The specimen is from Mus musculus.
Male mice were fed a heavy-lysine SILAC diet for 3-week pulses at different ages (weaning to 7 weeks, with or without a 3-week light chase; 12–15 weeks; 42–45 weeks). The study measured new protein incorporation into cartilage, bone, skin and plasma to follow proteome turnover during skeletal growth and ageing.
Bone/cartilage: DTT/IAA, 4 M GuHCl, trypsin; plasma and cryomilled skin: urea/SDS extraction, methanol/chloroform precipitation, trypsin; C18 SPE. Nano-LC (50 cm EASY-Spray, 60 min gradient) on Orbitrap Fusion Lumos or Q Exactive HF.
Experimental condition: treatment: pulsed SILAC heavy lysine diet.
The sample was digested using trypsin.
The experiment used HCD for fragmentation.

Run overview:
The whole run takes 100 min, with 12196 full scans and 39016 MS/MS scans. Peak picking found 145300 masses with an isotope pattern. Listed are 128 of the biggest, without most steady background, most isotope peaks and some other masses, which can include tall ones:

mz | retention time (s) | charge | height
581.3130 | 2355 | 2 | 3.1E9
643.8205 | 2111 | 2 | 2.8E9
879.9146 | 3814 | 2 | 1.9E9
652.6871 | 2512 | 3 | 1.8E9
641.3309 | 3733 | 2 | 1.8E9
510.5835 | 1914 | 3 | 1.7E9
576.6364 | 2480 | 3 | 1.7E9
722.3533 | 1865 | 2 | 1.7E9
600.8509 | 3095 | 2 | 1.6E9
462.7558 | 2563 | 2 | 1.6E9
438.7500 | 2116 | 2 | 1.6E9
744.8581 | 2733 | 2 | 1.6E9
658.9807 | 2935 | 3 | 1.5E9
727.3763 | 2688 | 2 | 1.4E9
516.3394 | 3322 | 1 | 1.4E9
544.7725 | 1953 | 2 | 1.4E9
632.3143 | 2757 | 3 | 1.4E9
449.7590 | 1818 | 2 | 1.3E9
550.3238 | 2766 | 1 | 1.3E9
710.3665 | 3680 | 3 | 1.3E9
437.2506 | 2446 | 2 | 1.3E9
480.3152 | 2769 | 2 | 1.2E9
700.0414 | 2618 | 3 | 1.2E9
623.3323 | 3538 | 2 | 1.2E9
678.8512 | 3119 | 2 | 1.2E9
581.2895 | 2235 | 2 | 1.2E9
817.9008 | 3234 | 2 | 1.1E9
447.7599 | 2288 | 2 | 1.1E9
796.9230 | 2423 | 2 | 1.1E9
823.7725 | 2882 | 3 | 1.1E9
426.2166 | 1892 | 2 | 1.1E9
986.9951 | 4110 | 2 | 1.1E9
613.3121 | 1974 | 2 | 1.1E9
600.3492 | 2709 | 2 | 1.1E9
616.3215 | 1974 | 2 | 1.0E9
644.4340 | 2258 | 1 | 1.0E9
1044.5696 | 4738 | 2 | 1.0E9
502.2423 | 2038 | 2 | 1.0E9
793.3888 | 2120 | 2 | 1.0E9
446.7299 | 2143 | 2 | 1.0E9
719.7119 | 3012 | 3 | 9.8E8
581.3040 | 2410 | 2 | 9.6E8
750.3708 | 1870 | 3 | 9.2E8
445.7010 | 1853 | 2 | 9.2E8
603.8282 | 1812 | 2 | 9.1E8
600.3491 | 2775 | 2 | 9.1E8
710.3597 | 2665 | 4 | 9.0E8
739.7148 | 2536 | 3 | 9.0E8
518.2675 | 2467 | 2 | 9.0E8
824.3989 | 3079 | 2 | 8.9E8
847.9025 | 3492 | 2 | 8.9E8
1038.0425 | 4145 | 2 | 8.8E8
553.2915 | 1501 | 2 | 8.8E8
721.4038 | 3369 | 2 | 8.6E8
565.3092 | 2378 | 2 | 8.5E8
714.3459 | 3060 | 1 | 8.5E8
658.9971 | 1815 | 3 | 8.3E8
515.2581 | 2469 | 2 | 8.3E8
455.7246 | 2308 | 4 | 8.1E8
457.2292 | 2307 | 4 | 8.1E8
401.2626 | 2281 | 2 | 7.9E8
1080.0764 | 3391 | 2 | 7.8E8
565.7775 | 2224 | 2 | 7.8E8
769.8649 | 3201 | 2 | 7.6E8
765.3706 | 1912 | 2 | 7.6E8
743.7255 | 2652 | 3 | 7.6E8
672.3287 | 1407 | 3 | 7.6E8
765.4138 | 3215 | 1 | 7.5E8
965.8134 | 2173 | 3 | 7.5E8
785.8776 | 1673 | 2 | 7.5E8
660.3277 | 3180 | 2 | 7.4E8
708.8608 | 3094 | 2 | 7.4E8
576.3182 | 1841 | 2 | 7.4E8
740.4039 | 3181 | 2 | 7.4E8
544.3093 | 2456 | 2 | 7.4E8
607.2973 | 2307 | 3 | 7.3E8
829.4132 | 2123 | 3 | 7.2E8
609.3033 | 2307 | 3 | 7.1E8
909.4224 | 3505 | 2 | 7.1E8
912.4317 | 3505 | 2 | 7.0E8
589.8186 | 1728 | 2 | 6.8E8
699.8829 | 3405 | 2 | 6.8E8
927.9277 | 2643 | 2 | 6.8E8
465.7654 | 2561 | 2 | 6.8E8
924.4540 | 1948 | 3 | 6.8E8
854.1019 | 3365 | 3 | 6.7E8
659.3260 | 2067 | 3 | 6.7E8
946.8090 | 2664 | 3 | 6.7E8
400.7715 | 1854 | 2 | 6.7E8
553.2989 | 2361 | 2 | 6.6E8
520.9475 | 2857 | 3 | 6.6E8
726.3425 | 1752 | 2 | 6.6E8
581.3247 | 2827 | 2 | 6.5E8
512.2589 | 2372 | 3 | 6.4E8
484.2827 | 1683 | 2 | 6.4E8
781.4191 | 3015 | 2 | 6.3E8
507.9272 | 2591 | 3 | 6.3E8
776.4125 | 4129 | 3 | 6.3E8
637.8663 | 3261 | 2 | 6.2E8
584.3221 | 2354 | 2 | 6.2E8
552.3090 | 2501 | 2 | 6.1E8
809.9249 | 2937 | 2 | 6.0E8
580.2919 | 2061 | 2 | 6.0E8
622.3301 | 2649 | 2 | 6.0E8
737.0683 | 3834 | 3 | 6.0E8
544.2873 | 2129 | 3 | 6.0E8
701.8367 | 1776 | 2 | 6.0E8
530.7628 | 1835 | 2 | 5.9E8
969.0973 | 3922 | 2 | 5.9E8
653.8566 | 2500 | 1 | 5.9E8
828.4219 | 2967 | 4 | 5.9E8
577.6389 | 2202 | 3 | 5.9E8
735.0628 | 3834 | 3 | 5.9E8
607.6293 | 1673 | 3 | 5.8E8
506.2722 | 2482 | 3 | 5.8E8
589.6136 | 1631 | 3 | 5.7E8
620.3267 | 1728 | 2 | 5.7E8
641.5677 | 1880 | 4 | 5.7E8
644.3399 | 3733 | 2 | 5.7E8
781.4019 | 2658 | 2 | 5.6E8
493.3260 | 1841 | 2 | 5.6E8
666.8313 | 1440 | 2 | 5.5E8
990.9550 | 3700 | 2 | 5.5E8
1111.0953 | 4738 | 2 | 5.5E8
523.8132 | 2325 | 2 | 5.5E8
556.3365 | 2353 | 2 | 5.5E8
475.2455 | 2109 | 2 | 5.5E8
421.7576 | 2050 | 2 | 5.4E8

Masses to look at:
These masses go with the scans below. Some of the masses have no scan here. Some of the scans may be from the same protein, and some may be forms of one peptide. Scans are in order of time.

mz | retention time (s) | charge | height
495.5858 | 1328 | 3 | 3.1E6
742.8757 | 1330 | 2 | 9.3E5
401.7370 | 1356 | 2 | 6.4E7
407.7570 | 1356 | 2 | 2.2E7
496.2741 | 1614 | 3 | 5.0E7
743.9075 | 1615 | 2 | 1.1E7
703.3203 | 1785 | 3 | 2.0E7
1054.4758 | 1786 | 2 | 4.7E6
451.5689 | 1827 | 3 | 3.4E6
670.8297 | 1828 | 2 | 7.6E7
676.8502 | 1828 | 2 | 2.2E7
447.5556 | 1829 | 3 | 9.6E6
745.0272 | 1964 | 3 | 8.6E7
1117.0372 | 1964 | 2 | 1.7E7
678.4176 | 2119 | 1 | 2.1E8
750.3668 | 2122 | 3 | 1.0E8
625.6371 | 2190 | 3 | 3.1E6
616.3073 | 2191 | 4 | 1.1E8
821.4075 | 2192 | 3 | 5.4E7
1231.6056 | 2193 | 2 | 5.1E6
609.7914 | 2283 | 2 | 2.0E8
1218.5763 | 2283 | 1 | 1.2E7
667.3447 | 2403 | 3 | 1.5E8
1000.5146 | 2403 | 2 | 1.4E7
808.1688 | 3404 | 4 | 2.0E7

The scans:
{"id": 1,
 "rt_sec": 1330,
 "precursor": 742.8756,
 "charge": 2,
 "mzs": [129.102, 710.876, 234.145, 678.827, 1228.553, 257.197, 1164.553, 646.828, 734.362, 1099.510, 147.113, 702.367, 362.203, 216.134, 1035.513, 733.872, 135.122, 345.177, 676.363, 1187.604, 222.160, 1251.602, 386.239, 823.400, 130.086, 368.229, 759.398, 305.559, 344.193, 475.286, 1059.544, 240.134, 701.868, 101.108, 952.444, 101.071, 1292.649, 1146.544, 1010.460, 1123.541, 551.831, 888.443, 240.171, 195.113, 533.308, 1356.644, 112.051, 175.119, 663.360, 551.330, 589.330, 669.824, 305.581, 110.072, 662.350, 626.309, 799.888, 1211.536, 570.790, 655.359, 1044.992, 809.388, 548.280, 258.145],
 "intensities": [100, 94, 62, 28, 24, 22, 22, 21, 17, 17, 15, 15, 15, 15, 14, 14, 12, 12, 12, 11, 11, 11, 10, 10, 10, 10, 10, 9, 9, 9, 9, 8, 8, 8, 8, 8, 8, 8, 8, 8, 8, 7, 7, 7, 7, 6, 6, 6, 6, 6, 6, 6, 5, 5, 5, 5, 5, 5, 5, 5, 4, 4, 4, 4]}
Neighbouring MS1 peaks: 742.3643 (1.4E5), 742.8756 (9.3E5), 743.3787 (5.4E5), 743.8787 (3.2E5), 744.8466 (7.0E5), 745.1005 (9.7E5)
Peptide call: KKEFEM[Oxidation]SNLQSK
Estimated confidence: 99%
Peaks accounted for: 147.113 y1+, 234.145 y2+, 362.203 y3+, 475.286 y4+, 589.330 y5+, 676.363 y6+, 823.400 y7+, 952.444 y8+, 1099.510 y9+, 1228.553 y10+, 1356.644 y11+, 678.827 y11++, 257.197 b2+, 386.239 b3+, 533.308 b4+, 662.350 b5+, 809.388 b6+, 1010.460 b8+, 1123.541 b9+, 1251.602 b10+, 626.309 b10++, 669.824 b11++, 129.102 y1-H2O+, 130.086 y1-NH3+, 216.134 y2-H2O+, 344.193 y3-H2O+, 345.177 y3-NH3+, 759.398 y7-CH4SO+, 888.443 y8-CH4SO+, 1035.513 y9-CH4SO+, 1164.553 y10-CH4SO+, 1211.536 y10-NH3+, 1292.649 y11-CH4SO+, 646.828 y11-CH4SO++, 240.171 b2-NH3+, 368.229 b3-H2O+, 1059.544 b9-CH4SO+, 1187.604 b10-CH4SO+, 101.108 a1+, 710.876 p-CH4SO++, 733.872 p-H2O++, 734.362 p-NH3++, 240.134 int KE-H2O, 258.145 int KE, 101.071 immonium Q

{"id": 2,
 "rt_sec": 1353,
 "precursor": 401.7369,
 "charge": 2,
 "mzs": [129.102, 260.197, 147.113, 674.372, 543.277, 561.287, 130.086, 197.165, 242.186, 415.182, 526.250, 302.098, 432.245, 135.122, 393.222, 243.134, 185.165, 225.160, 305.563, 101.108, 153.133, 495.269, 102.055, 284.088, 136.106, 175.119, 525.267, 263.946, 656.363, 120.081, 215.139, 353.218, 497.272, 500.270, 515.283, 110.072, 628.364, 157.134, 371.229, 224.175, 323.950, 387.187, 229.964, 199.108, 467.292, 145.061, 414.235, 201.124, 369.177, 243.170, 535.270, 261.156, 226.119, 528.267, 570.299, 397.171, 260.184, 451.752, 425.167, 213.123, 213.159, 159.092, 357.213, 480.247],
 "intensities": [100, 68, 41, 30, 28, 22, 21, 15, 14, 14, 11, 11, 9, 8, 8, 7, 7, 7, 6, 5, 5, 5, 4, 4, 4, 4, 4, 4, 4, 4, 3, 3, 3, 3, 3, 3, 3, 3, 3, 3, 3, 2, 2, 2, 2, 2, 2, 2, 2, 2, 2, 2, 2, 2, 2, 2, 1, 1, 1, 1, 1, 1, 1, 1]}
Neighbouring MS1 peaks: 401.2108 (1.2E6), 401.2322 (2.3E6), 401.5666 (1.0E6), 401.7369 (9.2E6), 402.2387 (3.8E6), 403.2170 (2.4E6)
Peptide call: KLEGDLK
Estimated confidence: 50%
Other contenders: KLEGDIK (50%)
Leucine and isoleucine cannot be told apart here.
Peaks accounted for under the best match: 147.113 y1+, 260.197 y2+, 432.245 y4+, 561.287 y5+, 674.372 y6+, 242.186 b2+, 371.229 b3+, 543.277 b5+, 656.363 b6+, 129.102 y1-H2O+, 130.086 y1-NH3+, 243.170 y2-NH3+, 357.213 y3-H2O+, 414.235 y4-H2O+, 224.175 b2-H2O+, 225.160 b2-NH3+, 353.218 b3-H2O+, 525.267 b5-H2O+, 526.250 b5-NH3+, 101.108 a1+, 515.283 a5+, 628.364 a6+, 393.222 p-NH3++, 215.139 int LE-CO, 243.134 int LE, 284.088 int EGD-H2O, 302.098 int EGD, 415.182 int LEGD, 102.055 immonium E

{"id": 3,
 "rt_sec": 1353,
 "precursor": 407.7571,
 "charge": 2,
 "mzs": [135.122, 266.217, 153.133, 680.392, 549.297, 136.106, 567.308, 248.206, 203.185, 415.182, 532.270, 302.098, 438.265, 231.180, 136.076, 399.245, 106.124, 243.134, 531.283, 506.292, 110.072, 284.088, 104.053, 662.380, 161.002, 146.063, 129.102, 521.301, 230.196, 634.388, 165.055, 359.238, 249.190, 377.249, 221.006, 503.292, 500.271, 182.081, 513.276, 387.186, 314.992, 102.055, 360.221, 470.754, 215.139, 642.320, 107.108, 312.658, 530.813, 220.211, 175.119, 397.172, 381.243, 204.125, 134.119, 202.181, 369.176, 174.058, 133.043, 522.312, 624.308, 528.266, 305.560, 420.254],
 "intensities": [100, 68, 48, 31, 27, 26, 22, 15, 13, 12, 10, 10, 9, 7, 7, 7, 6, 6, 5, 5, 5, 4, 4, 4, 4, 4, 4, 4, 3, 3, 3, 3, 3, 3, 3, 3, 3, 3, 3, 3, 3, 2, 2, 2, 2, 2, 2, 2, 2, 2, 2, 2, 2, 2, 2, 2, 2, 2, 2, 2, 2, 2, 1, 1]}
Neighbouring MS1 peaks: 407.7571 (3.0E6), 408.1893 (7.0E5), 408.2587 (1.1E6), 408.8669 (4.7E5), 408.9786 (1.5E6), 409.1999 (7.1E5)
Peptide call: K[Label:13C(6)]LEGDLK[Label:13C(6)]
Estimated confidence: 50%
Other contenders: K[Label:13C(6)]LEGDIK[Label:13C(6)] (50%)
Leucine and isoleucine cannot be told apart here.
Peaks accounted for under the best match: 153.133 y1+, 266.217 y2+, 381.243 y3+, 438.265 y4+, 567.308 y5+, 680.392 y6+, 248.206 b2+, 377.249 b3+, 549.297 b5+, 662.380 b6+, 135.122 y1-H2O+, 136.106 y1-NH3+, 249.190 y2-NH3+, 420.254 y4-H2O+, 230.196 b2-H2O+, 231.180 b2-NH3+, 359.238 b3-H2O+, 360.221 b3-NH3+, 531.283 b5-H2O+, 532.270 b5-NH3+, 220.211 a2+, 521.301 a5+, 634.388 a6+, 399.245 p-NH3++, 215.139 int LE-CO, 243.134 int LE, 284.088 int EGD-H2O, 302.098 int EGD, 415.182 int LEGD, 102.055 immonium E

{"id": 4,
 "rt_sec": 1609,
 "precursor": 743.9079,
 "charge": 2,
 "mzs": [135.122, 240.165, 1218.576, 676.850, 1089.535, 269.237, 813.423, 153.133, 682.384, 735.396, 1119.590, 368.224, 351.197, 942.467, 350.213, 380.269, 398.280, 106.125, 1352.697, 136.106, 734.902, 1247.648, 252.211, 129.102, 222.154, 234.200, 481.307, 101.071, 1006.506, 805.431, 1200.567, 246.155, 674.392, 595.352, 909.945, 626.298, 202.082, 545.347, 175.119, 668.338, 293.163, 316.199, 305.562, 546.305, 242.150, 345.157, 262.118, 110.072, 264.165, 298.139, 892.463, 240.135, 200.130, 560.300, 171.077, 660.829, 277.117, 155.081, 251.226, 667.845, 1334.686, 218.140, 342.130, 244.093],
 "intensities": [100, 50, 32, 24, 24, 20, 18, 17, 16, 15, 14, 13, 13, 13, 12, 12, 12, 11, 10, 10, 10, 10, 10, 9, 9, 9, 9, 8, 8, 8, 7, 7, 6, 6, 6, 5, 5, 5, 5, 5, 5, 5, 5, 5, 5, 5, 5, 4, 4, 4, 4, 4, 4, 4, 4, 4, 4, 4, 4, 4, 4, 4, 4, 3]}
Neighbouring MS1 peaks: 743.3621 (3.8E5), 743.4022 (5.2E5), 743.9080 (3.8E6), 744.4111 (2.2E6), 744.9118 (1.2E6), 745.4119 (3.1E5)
Peptide call: K[Label:13C(6)]K[Label:13C(6)]EFEMSNLQSK[Label:13C(6)]
Estimated confidence: 99%
Peaks accounted for: 153.133 y1+, 240.165 y2+, 368.224 y3+, 481.307 y4+, 595.352 y5+, 682.384 y6+, 813.423 y7+, 942.467 y8+, 1089.535 y9+, 1218.576 y10+, 1352.697 y11+, 676.850 y11++, 269.237 b2+, 398.280 b3+, 545.347 b4+, 674.392 b5+, 805.431 b6+, 892.463 b7+, 1006.506 b8+, 1119.590 b9+, 560.300 b9++, 1247.648 b10+, 1334.686 b11+, 667.845 b11++, 135.122 y1-H2O+, 136.106 y1-NH3+, 222.154 y2-H2O+, 350.213 y3-H2O+, 351.197 y3-NH3+, 1200.567 y10-H2O+, 668.338 y11-NH3++, 251.226 b2-H2O+, 252.211 b2-NH3+, 380.269 b3-H2O+, 734.902 p-H2O++, 735.396 p-NH3++, 202.082 int SN, 242.150 int LQ, 246.155 int K[Label:13C(6)]E-H2O, 264.165 int K[Label:13C(6)]E, 277.117 int EF, 101.071 immonium Q

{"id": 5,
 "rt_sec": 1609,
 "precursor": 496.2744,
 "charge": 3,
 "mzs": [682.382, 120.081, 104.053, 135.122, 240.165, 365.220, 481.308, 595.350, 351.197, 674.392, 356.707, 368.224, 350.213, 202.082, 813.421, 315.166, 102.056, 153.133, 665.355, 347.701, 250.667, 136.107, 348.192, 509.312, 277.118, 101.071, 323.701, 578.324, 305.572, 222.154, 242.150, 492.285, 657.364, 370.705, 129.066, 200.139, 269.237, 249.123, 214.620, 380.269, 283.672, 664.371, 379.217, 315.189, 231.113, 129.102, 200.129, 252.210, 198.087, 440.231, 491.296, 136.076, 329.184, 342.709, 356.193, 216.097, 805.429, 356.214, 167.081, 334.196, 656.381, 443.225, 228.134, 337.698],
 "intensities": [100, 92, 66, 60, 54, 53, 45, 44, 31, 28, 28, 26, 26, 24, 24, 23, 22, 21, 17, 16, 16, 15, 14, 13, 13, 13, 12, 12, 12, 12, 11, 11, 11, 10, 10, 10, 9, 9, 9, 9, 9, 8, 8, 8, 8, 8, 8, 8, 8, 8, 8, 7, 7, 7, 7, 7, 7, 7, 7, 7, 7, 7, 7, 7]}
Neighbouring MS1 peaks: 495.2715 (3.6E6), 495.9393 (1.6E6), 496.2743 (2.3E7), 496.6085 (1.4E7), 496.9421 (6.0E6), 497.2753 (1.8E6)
The same neutral mass as scan 4, in a different charge state and at about the same time. Recurring here: scan 4's b6+, y1+, y2+, y3+, y4+, y5+, y6+ and y7+.
Peptide call: K[Label:13C(6)]K[Label:13C(6)]EFEMSNLQSK[Label:13C(6)]
Estimated confidence: 99%
Peaks accounted for: 153.133 y1+, 240.165 y2+, 368.224 y3+, 481.308 y4+, 595.350 y5+, 682.382 y6+, 813.421 y7+, 269.237 b2+, 135.122 b2++, 674.392 b5+, 337.698 b5++, 805.429 b6+, 136.107 y1-NH3+, 222.154 y2-H2O+, 350.213 y3-H2O+, 351.197 y3-NH3+, 578.324 y5-NH3+, 664.371 y6-H2O+, 665.355 y6-NH3+, 252.210 b2-NH3+, 380.269 b3-H2O+, 656.381 b5-H2O+, 657.364 b5-NH3+, 329.184 b5-NH3++, 198.087 int QS-H2O, 200.139 int NL-CO, 202.082 int SN, 216.097 int QS, 228.134 int NL, 242.150 int LQ, 249.123 int EF-CO, 277.118 int EF, 315.166 int SNL, 356.193 int NLQ, 443.225 int SNLQ, 101.071 immonium Q, 102.056 immonium E, 104.053 immonium M, 120.081 immonium F

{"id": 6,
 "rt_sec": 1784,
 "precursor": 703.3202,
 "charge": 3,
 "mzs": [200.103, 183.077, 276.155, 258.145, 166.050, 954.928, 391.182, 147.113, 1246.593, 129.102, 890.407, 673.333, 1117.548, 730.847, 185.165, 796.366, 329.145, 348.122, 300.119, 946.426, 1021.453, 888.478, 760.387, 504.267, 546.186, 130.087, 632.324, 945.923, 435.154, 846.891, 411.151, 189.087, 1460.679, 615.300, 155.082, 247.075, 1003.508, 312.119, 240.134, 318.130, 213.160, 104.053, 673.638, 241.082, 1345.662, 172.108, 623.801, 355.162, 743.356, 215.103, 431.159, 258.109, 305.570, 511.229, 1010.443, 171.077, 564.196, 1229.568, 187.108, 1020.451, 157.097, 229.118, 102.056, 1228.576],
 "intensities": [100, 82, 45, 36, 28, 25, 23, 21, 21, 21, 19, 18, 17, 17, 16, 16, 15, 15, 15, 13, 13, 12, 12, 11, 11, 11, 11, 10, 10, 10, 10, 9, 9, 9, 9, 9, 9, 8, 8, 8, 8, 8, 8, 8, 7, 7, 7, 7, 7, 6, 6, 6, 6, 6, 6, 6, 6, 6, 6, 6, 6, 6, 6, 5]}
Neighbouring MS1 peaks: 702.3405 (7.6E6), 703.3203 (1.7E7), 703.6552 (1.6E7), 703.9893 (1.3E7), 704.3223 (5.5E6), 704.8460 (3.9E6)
Peptide call: AQESTMDVENDKQQLDEK
Estimated confidence: 99%
Peaks accounted for: 147.113 y1+, 276.155 y2+, 391.182 y3+, 504.267 y4+, 632.324 y5+, 760.387 y6+, 888.478 y7+, 1003.508 y8+, 1117.548 y9+, 1246.593 y10+, 623.801 y10++, 1345.662 y11+, 673.333 y11++, 1460.679 y12+, 730.847 y12++, 796.366 y13++, 846.891 y14++, 890.407 y15++, 954.928 y16++, 200.103 b2+, 329.145 b3+, 129.102 y1-H2O+, 130.087 y1-NH3+, 258.145 y2-H2O+, 615.300 y5-NH3+, 743.356 y6-NH3+, 1228.576 y10-H2O+, 1229.568 y10-NH3+, 945.923 y16-H2O++, 1010.443 y17-NH3++, 183.077 b2-NH3+, 312.119 b3-NH3+, 172.108 a2+, 171.077 int ST-H2O, 187.108 int DV-CO, 189.087 int ST, 215.103 int DV, 229.118 int VE, 247.075 int MD, 258.109 int QE, 300.119 int EST-H2O, 318.130 int EST, 348.122 int TMD, 435.154 int STMD, 102.056 immonium E, 104.053 immonium M, 946.426 y16-H2O++ 13C

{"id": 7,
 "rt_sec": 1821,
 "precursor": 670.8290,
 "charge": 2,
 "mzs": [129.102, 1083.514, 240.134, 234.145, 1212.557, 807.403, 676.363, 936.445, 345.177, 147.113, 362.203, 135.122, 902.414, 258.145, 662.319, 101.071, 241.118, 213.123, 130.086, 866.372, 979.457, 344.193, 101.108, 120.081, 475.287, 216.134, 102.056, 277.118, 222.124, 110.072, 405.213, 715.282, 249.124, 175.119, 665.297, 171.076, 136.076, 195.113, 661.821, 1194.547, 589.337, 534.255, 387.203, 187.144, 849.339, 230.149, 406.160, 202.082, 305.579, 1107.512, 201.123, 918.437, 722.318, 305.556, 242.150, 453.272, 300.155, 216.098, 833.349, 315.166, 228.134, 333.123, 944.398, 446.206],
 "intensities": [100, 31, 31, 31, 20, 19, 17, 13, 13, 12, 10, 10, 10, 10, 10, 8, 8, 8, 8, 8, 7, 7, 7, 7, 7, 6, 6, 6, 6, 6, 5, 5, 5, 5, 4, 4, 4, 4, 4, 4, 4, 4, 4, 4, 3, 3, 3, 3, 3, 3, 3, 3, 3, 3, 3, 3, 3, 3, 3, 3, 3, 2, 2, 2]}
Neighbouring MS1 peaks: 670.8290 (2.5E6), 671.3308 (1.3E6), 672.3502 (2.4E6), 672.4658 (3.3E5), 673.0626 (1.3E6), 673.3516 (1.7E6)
Against scan 1, this peptide measures about 144.09 Da lighter. Shared peaks include that scan's y1+, y2+, y3+, y4+, y5+ and y6+. Shifted by that mass: scan 1's b6+ to 665.297 (b5+ here), b8+ to 866.372 (b7+ here), b9+ to 979.457 (b8+ here), b10+ to 1107.512 (b9+ here), y11+ to 1212.557 (y10+ here).
Peptide call: KEFEMSNLQSK
Estimated confidence: 99%
Peaks accounted for: 147.113 y1+, 234.145 y2+, 362.203 y3+, 475.287 y4+, 589.337 y5+, 676.363 y6+, 807.403 y7+, 936.445 y8+, 1083.514 y9+, 1212.557 y10+, 258.145 b2+, 405.213 b3+, 534.255 b4+, 665.297 b5+, 866.372 b7+, 979.457 b8+, 1107.512 b9+, 1194.547 b10+, 129.102 y1-H2O+, 130.086 y1-NH3+, 216.134 y2-H2O+, 344.193 y3-H2O+, 345.177 y3-NH3+, 918.437 y8-H2O+, 240.134 b2-H2O+, 241.118 b2-NH3+, 387.203 b3-H2O+, 849.339 b7-NH3+, 101.108 a1+, 230.149 a2+, 661.821 p-H2O++, 662.319 p-NH3++, 202.082 int SN, 216.098 int QS, 228.134 int NL, 242.150 int LQ, 249.124 int EF-CO, 277.118 int EF, 315.166 int SNL, 333.123 int MSN, 406.160 int EFE, 446.206 int MSNL, 101.071 immonium Q, 102.056 immonium E, 120.081 immonium F

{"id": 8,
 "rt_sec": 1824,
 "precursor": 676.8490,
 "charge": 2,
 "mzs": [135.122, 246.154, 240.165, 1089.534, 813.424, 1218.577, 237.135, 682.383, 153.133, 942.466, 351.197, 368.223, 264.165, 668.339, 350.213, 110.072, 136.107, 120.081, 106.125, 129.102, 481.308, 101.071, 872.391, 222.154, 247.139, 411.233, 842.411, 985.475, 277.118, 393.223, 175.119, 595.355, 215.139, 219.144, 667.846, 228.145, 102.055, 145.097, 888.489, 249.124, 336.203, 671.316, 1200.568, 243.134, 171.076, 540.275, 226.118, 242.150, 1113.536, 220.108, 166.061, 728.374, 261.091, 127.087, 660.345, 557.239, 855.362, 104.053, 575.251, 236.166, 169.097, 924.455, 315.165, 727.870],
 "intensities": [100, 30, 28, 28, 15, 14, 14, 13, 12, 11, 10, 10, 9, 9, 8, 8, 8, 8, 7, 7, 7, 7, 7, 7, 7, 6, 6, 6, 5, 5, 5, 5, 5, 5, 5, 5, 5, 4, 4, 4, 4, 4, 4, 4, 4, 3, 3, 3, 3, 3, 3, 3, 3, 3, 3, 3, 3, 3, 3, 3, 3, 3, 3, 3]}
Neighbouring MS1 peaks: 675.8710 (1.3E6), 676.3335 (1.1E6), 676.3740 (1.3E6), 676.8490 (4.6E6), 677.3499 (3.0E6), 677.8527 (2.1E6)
Relative to scan 4, the neutral mass is about 134.12 Da lighter. The peaks in common include scan 4's y3+, y4+, y5+, y6+, y7+, y8+, y9+ and y10+. Moved by the same mass: that scan's b3+ to 264.165 (b2+ here), b4+ to 411.233 (b3+ here), b5+ to 540.275 (b4+ here), b6+ to 671.316 (b5+ here), b8+ to 872.391 (b7+ here).
Peptide call: K[Label:13C(6)]EFEMSNLQSK[Label:13C(6)]
Estimated confidence: 99%
Peaks accounted for: 153.133 y1+, 240.165 y2+, 368.223 y3+, 481.308 y4+, 595.355 y5+, 682.383 y6+, 813.424 y7+, 942.466 y8+, 1089.534 y9+, 1218.577 y10+, 264.165 b2+, 411.233 b3+, 540.275 b4+, 671.316 b5+, 872.391 b7+, 985.475 b8+, 1113.536 b9+, 1200.568 b10+, 135.122 y1-H2O+, 136.107 y1-NH3+, 222.154 y2-H2O+, 350.213 y3-H2O+, 351.197 y3-NH3+, 924.455 y8-H2O+, 246.154 b2-H2O+, 247.139 b2-NH3+, 393.223 b3-H2O+, 855.362 b7-NH3+, 667.846 p-H2O++, 668.339 p-NH3++, 242.150 int LQ, 249.124 int EF-CO, 261.091 int EM, 277.118 int EF, 315.165 int SNL, 101.071 immonium Q, 102.055 immonium E, 104.053 immonium M, 120.081 immonium F

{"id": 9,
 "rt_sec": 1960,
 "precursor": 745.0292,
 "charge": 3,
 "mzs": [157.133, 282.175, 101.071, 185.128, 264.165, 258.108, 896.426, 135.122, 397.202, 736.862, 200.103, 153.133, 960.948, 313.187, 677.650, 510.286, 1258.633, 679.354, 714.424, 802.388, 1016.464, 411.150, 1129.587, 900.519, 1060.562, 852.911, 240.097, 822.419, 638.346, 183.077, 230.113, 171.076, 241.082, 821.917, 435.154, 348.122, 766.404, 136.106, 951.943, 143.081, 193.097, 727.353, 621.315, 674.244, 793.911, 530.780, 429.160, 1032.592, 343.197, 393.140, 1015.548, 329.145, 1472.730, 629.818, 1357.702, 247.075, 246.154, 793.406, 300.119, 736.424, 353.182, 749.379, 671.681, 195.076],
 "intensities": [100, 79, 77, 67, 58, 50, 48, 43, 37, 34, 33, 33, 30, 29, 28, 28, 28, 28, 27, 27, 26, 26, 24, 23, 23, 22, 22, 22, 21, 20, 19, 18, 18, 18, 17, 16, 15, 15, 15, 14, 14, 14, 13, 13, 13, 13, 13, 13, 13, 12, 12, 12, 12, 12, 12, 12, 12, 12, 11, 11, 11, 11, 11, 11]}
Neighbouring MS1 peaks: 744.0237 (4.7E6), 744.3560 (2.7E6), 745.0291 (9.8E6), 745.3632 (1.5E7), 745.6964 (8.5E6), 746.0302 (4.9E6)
Peptide call: LAQESTMDVENDK[Label:13C(6)]QQLDEK[Label:13C(6)]
Estimated confidence: 99%
Peaks accounted for: 153.133 y1+, 282.175 y2+, 397.202 y3+, 510.286 y4+, 638.346 y5+, 766.404 y6+, 900.519 y7+, 1015.548 y8+, 1129.587 y9+, 1258.633 y10+, 629.818 y10++, 1357.702 y11+, 679.354 y11++, 1472.730 y12+, 736.862 y12++, 802.388 y13++, 852.911 y14++, 896.426 y15++, 960.948 y16++, 185.128 b2+, 313.187 b3+, 135.122 y1-H2O+, 136.106 y1-NH3+, 264.165 y2-H2O+, 621.315 y5-NH3+, 749.379 y6-NH3+, 951.943 y16-H2O++, 1016.464 y17-NH3++, 157.133 a2+, 200.103 int AQ, 230.113 int QE-CO, 240.097 int QE-H2O, 247.075 int MD, 258.108 int QE, 329.145 int AQE, 348.122 int TMD, 435.154 int STMD, 101.071 immonium Q

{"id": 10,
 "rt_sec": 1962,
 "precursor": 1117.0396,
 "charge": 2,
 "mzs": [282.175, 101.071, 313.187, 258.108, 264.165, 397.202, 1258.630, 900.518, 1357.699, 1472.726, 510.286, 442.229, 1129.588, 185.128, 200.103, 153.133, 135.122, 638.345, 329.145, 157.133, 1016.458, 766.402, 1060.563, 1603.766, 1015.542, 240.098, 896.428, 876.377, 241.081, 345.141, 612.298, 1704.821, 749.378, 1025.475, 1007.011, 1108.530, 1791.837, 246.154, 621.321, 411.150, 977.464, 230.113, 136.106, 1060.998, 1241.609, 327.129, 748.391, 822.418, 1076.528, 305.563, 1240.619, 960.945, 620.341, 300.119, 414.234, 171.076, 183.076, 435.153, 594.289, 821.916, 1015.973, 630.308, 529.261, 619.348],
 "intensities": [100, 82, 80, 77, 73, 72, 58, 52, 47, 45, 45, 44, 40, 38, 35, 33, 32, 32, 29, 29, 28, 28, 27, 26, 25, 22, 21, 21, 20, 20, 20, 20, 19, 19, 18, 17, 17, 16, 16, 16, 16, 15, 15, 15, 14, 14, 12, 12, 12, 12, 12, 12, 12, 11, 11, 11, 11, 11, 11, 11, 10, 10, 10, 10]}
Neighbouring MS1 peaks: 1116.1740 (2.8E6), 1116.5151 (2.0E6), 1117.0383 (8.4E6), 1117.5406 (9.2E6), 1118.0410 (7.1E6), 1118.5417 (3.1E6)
The same neutral mass as scan 9, in a different charge state and at about the same time. Shared peaks include scan 9's y7+, y8+, y9+, y10+, y11+, y12+, y15++ and y16++.
Peptide call: LAQESTMDVENDK[Label:13C(6)]QQLDEK[Label:13C(6)]
Estimated confidence: 99%
Peaks accounted for: 153.133 y1+, 282.175 y2+, 397.202 y3+, 510.286 y4+, 638.345 y5+, 766.402 y6+, 900.518 y7+, 1015.542 y8+, 1129.588 y9+, 1258.630 y10+, 1357.699 y11+, 1472.726 y12+, 1603.766 y13+, 1704.821 y14+, 1791.837 y15+, 896.428 y15++, 960.945 y16++, 185.128 b2+, 313.187 b3+, 442.229 b4+, 529.261 b5+, 630.308 b6+, 876.377 b8+, 135.122 y1-H2O+, 136.106 y1-NH3+, 264.165 y2-H2O+, 621.321 y5-NH3+, 748.391 y6-H2O+, 749.378 y6-NH3+, 1240.619 y10-H2O+, 1241.609 y10-NH3+, 1015.973 y17-H2O++, 1016.458 y17-NH3++, 612.298 b6-H2O+, 157.133 a2+, 414.234 a4+, 1108.530 p-NH3++, 200.103 int AQ, 230.113 int QE-CO, 240.098 int QE-H2O, 258.108 int QE, 327.129 int QES-H2O, 329.145 int AQE, 345.141 int QES, 435.153 int STMD, 101.071 immonium Q

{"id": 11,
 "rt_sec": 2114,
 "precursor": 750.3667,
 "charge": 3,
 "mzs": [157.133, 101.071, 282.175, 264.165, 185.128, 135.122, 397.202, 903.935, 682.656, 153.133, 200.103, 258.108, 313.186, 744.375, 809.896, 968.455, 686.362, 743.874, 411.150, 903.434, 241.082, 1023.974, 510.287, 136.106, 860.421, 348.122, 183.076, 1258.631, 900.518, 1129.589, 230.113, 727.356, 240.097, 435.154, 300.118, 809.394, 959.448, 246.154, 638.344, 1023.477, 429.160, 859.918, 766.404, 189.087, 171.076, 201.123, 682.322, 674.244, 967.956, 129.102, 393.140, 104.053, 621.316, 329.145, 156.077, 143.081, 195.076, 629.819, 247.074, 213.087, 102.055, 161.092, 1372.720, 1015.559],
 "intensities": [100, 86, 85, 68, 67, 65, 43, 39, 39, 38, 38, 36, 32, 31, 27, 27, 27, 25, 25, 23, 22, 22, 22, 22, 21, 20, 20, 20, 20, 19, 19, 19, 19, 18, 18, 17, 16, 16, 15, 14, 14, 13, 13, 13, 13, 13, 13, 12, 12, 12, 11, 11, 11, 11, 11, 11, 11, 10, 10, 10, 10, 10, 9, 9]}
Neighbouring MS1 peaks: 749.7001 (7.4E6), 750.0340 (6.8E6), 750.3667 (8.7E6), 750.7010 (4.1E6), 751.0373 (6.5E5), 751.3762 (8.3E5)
Compared with scan 9, this peptide measures about 16.01 Da heavier. Recurring here: that scan's y3+, y4+, y5+, y6+, y7+, y9+, y10+ and y10++.
Peptide call: LAQESTM[Oxidation]DVENDK[Label:13C(6)]QQLDEK[Label:13C(6)]
Estimated confidence: 90%
Peaks accounted for: 153.133 y1+, 282.175 y2+, 397.202 y3+, 510.287 y4+, 638.344 y5+, 766.404 y6+, 900.518 y7+, 1129.589 y9+, 1258.631 y10+, 629.819 y10++, 185.128 b2+, 313.186 b3+, 135.122 y1-H2O+, 136.106 y1-NH3+, 264.165 y2-H2O+, 621.316 y5-NH3+, 1023.974 y17-H2O++, 157.133 a2+, 329.145 int AQE, 101.071 immonium Q, 102.055 immonium E, 104.053 immonium M

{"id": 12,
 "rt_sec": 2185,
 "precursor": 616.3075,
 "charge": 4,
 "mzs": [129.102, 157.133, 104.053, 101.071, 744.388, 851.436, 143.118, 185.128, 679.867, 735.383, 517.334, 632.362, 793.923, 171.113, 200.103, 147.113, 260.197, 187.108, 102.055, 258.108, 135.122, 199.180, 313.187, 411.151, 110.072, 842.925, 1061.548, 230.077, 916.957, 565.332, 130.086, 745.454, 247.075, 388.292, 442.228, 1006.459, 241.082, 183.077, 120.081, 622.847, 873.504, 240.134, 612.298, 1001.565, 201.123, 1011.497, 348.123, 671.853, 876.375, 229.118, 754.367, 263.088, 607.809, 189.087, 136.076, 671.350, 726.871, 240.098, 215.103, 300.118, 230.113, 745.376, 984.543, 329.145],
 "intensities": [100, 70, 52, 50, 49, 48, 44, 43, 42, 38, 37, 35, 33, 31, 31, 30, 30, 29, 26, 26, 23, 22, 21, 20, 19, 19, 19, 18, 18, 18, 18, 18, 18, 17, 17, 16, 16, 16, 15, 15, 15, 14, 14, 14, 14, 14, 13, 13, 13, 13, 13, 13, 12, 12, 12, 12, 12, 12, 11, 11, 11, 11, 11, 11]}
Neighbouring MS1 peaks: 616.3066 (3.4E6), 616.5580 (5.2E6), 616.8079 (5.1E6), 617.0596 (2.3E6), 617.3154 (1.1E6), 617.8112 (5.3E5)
Compared with scan 9, the neutral mass is about 229.14 Da heavier. Shared peaks include that scan's b2+ and b3+. Shifted by that mass, divided by the ion's charge: scan 9's y10++ to 744.388 (y12++ here), y11++ to 793.923 (y13++ here), y12++ to 851.436 (y14++ here), y13++ to 916.957 (y15++ here).
Peptide call: LAQESTMDVENDKQQLDEKLK
Estimated confidence: 99%
Peaks accounted for: 147.113 y1+, 260.197 y2+, 388.292 y3+, 517.334 y4+, 632.362 y5+, 873.504 y7+, 1001.565 y8+, 565.332 y9++, 622.847 y10++, 679.867 y11++, 744.388 y12++, 793.923 y13++, 851.436 y14++, 916.957 y15++, 185.128 b2+, 313.187 b3+, 442.228 b4+, 876.375 b8+, 129.102 y1-H2O+, 130.086 y1-NH3+, 984.543 y8-NH3+, 671.350 y11-NH3++, 735.383 y12-H2O++, 842.925 y14-NH3++, 612.298 b6-H2O+, 157.133 a2+, 187.108 int DV-CO, 189.087 int ST, 200.103 int AQ, 201.123 int VE-CO, 215.103 int DV, 229.118 int VE, 230.077 int ND, 230.113 int QE-CO, 240.098 int QE-H2O, 247.075 int MD, 258.108 int QE, 329.145 int AQE, 348.123 int TMD, 101.071 immonium Q, 102.055 immonium E, 104.053 immonium M, 671.853 y11-NH3++ 13C

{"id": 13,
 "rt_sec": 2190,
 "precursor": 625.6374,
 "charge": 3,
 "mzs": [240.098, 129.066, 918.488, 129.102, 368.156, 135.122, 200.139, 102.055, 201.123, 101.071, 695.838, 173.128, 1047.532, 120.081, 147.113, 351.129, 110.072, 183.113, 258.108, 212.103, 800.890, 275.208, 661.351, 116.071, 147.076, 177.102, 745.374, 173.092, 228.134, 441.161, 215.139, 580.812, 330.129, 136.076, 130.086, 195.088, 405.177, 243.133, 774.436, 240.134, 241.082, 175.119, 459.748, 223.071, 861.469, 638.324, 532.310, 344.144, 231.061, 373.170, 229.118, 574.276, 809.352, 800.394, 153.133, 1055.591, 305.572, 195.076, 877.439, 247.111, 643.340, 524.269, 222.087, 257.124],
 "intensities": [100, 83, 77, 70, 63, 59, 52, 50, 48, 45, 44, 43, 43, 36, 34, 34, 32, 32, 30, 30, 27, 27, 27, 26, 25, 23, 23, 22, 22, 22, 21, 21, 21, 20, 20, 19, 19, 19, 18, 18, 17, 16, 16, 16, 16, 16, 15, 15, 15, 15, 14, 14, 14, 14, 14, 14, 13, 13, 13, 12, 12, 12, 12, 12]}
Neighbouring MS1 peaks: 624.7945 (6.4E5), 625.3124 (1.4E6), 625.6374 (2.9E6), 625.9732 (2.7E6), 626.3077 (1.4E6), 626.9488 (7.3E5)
Peptide call: EQQVDDLEGSLEQEKK
Estimated confidence: 99%
Peaks accounted for: 147.113 y1+, 275.208 y2+, 532.310 y4+, 661.351 y5+, 774.436 y6+, 861.469 y7+, 918.488 y8+, 459.748 y8++, 1047.532 y9+, 524.269 y9++, 580.812 y10++, 638.324 y11++, 695.838 y12++, 745.374 y13++, 258.108 b2+, 129.102 y1-H2O+, 130.086 y1-NH3+, 643.340 y5-H2O+, 800.394 y14-H2O++, 800.890 y14-NH3++, 240.098 b2-H2O+, 241.082 b2-NH3+, 368.156 b3-H2O+, 102.055 a1+, 173.128 int SL-CO, 183.113 int SL-H2O, 200.139 int QV-CO, 201.123 int SL, 215.139 int LE-CO, 228.134 int QV, 229.118 int DL, 231.061 int DD, 243.133 int LE, 257.124 int QQ, 330.129 int VDD, 344.144 int DDL, 101.071 immonium Q

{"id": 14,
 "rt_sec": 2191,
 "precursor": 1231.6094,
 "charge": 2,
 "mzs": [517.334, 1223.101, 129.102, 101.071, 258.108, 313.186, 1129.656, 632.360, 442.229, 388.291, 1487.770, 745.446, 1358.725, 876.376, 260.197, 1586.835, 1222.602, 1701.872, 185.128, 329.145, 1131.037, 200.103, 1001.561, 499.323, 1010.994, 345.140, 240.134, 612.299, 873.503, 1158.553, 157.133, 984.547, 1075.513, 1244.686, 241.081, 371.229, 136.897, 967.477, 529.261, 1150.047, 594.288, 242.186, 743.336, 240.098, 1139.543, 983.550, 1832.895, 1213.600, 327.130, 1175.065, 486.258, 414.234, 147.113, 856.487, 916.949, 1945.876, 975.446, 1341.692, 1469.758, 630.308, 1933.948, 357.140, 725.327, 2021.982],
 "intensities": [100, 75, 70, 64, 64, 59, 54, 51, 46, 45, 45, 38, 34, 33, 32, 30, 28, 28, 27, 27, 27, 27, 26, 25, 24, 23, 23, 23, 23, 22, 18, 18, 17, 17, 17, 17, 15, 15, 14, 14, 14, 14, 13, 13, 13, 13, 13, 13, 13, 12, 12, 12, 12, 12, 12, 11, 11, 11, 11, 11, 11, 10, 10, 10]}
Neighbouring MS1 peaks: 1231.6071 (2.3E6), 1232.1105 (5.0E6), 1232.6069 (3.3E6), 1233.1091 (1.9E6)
Same neutral mass as scan 12, at another charge and at about the same time. Recurring here: that scan's y1+, y2+, y3+, y4+, y5+, y7+, y8+ and y15++.
Peptide call: LAQESTMDVENDKQQLDEKLK
Estimated confidence: 99%
Peaks accounted for: 147.113 y1+, 260.197 y2+, 388.291 y3+, 517.334 y4+, 632.360 y5+, 745.446 y6+, 873.503 y7+, 1001.561 y8+, 1129.656 y9+, 1244.686 y10+, 1358.725 y11+, 1487.770 y12+, 1586.835 y13+, 1701.872 y14+, 1832.895 y15+, 916.949 y15++, 1933.948 y16+, 967.477 y16++, 1010.994 y17++, 1075.513 y18++, 1139.543 y19++, 1175.065 y20++, 185.128 b2+, 313.186 b3+, 442.229 b4+, 529.261 b5+, 630.308 b6+, 876.376 b8+, 975.446 b9+, 1945.876 b17+, 1158.553 b20++, 129.102 y1-H2O+, 242.186 y2-H2O+, 499.323 y4-H2O+, 983.550 y8-H2O+, 1341.692 y11-NH3+, 1469.758 y12-H2O+, 1131.037 y19-NH3++, 612.299 b6-H2O+, 743.336 b7-H2O+, 1150.047 b20-NH3++, 157.133 a2+, 414.234 a4+, 1222.602 p-H2O++, 1223.101 p-NH3++, 200.103 int AQ, 240.098 int QE-H2O, 258.108 int QE, 327.130 int QES-H2O, 329.145 int AQE, 345.140 int QES, 371.229 int EKL, 486.258 int LDEK, 101.071 immonium Q

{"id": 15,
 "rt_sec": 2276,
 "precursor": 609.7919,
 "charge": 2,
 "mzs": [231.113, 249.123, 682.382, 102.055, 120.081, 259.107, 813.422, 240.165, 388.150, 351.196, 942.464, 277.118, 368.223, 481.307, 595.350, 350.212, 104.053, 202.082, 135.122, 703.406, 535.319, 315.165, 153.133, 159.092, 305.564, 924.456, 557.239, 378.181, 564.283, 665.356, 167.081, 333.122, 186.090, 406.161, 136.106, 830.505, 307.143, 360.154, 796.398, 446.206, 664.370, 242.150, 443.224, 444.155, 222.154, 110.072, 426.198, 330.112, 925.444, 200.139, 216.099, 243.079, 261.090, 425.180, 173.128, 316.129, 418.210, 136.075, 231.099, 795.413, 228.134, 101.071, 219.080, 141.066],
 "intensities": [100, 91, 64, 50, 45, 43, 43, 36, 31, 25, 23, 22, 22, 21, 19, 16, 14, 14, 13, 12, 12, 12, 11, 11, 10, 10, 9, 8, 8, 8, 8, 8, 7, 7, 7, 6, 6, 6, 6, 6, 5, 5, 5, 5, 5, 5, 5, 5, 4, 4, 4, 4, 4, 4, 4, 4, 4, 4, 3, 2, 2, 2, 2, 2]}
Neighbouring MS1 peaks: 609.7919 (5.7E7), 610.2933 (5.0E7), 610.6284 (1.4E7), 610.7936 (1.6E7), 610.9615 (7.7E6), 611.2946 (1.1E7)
Against scan 8, this peptide measures about 134.11 Da lighter. The peaks in common include scan 8's y1+, y2+, y3+, y4+, y5+, y6+, y7+ and y8+. Moved by the same mass: scan 8's b3+ to 277.118 (b2+ here), b4+ to 406.161 (b3+ here).
Peptide call: EFEMSNLQSK[Label:13C(6)]
Estimated confidence: 99%
Peaks accounted for: 153.133 y1+, 240.165 y2+, 368.223 y3+, 481.307 y4+, 595.350 y5+, 682.382 y6+, 813.422 y7+, 942.464 y8+, 277.118 b2+, 406.161 b3+, 135.122 y1-H2O+, 136.106 y1-NH3+, 222.154 y2-H2O+, 350.212 y3-H2O+, 351.196 y3-NH3+, 664.370 y6-H2O+, 665.356 y6-NH3+, 795.413 y7-H2O+, 796.398 y7-NH3+, 924.456 y8-H2O+, 925.444 y8-NH3+, 259.107 b2-H2O+, 388.150 b3-H2O+, 102.055 a1+, 249.123 a2+, 200.139 int NL-CO, 202.082 int SN, 216.099 int QS, 219.080 int MS, 228.134 int NL, 242.150 int LQ, 243.079 int EM-H2O, 261.090 int EM, 315.165 int SNL, 333.122 int MSN, 443.224 int SNLQ, 446.206 int MSNL, 101.071 immonium Q, 104.053 immonium M, 120.081 immonium F

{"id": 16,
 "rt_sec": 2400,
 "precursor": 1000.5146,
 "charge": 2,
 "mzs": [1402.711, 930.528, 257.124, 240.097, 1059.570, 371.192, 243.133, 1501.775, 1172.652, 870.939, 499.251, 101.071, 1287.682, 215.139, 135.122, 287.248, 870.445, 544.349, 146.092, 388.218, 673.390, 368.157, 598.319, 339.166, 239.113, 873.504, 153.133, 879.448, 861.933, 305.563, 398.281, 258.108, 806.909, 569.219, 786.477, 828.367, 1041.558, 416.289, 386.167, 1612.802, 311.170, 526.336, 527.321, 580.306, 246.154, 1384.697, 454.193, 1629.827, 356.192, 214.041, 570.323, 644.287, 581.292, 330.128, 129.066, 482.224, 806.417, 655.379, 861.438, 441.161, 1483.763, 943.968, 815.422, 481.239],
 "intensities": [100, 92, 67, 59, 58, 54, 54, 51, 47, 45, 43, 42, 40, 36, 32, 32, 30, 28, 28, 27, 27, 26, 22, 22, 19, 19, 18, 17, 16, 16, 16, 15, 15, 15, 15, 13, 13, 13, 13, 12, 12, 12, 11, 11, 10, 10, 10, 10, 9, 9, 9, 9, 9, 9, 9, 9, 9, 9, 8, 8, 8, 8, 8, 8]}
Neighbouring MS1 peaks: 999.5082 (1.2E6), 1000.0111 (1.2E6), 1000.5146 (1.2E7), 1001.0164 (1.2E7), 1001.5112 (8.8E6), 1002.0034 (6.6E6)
Peptide call: LEQQVDDLEGSLEQEK[Label:13C(6)]K[Label:13C(6)]
Estimated confidence: 99%
Peaks accounted for: 153.133 y1+, 287.248 y2+, 416.289 y3+, 544.349 y4+, 673.390 y5+, 786.477 y6+, 873.504 y7+, 930.528 y8+, 1059.570 y9+, 1172.652 y10+, 1287.682 y11+, 1402.711 y12+, 1501.775 y13+, 1629.827 y14+, 815.422 y14++, 879.448 y15++, 943.968 y16++, 243.133 b2+, 371.192 b3+, 499.251 b4+, 598.319 b5+, 828.367 b7+, 135.122 y1-H2O+, 398.281 y3-H2O+, 526.336 y4-H2O+, 527.321 y4-NH3+, 655.379 y5-H2O+, 1041.558 y9-H2O+, 1384.697 y12-H2O+, 1483.763 y13-H2O+, 1612.802 y14-NH3+, 806.417 y14-H2O++, 806.909 y14-NH3++, 870.445 y15-H2O++, 870.939 y15-NH3++, 481.239 b4-H2O+, 482.224 b4-NH3+, 580.306 b5-H2O+, 581.292 b5-NH3+, 215.139 a2+, 570.323 a5+, 240.097 int EQ-H2O, 257.124 int QQ, 258.108 int EQ, 330.128 int VDD, 356.192 int QQV, 368.157 int EQQ-H2O, 386.167 int EQQ, 101.071 immonium Q

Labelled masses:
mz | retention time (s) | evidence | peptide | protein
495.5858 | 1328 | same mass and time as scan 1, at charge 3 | KKEFEM[Oxidation]SNLQSK | Myh1 (or a close relative)
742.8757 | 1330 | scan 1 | KKEFEM[Oxidation]SNLQSK | Myh1 (or a close relative)
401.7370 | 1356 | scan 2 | KLEGDLK (I or L uncertain) | Myh1 (or a close relative)
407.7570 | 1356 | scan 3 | K[Label:13C(6)]LEGDLK[Label:13C(6)] (I or L uncertain) | Myh1 (or a close relative)
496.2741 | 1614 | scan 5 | K[Label:13C(6)]K[Label:13C(6)]EFEMSNLQSK[Label:13C(6)] | Myh1 (or a close relative)
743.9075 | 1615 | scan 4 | K[Label:13C(6)]K[Label:13C(6)]EFEMSNLQSK[Label:13C(6)] | Myh1 (or a close relative)
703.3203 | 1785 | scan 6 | AQESTMDVENDKQQLDEK | Myh1
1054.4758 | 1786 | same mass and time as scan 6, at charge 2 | AQESTMDVENDKQQLDEK | Myh1
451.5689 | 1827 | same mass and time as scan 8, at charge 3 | K[Label:13C(6)]EFEMSNLQSK[Label:13C(6)] | Myh1 (or a close relative)
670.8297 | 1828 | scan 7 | KEFEMSNLQSK | Myh1 (or a close relative)
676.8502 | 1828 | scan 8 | K[Label:13C(6)]EFEMSNLQSK[Label:13C(6)] | Myh1 (or a close relative)
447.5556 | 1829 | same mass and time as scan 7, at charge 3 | KEFEMSNLQSK | Myh1 (or a close relative)
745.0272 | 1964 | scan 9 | LAQESTMDVENDK[Label:13C(6)]QQLDEK[Label:13C(6)] | Myh1
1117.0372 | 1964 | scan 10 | LAQESTMDVENDK[Label:13C(6)]QQLDEK[Label:13C(6)] | Myh1
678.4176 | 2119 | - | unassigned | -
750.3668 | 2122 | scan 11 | LAQESTM[Oxidation]DVENDK[Label:13C(6)]QQLDEK[Label:13C(6)] | Myh1
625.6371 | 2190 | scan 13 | EQQVDDLEGSLEQEKK | Myh1 (or a close relative)
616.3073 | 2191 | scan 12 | LAQESTMDVENDKQQLDEKLK | Myh1
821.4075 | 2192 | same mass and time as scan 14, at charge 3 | LAQESTMDVENDKQQLDEKLK | Myh1
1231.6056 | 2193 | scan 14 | LAQESTMDVENDKQQLDEKLK | Myh1
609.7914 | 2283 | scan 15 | EFEMSNLQSK[Label:13C(6)] | Myh1 (or a close relative)
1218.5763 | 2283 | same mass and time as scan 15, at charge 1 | EFEMSNLQSK[Label:13C(6)] | Myh1 (or a close relative)
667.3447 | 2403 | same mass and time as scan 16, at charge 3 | LEQQVDDLEGSLEQEK[Label:13C(6)]K[Label:13C(6)] | Myh1 (or a close relative)
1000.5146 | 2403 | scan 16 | LEQQVDDLEGSLEQEK[Label:13C(6)]K[Label:13C(6)] | Myh1 (or a close relative)
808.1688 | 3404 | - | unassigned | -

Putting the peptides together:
- Scans 1, 2, 3, 4, 5, 6, 7, 8, 9, 10, 11, 12, 13, 14, 15 and 16: 9 peptides of Myosin-1 (Myh1, Q5SX40). These scans cover residues 1034-1050 and 1061-1100 of its 1942 residues. 6 of the peptides could also come from a close relative.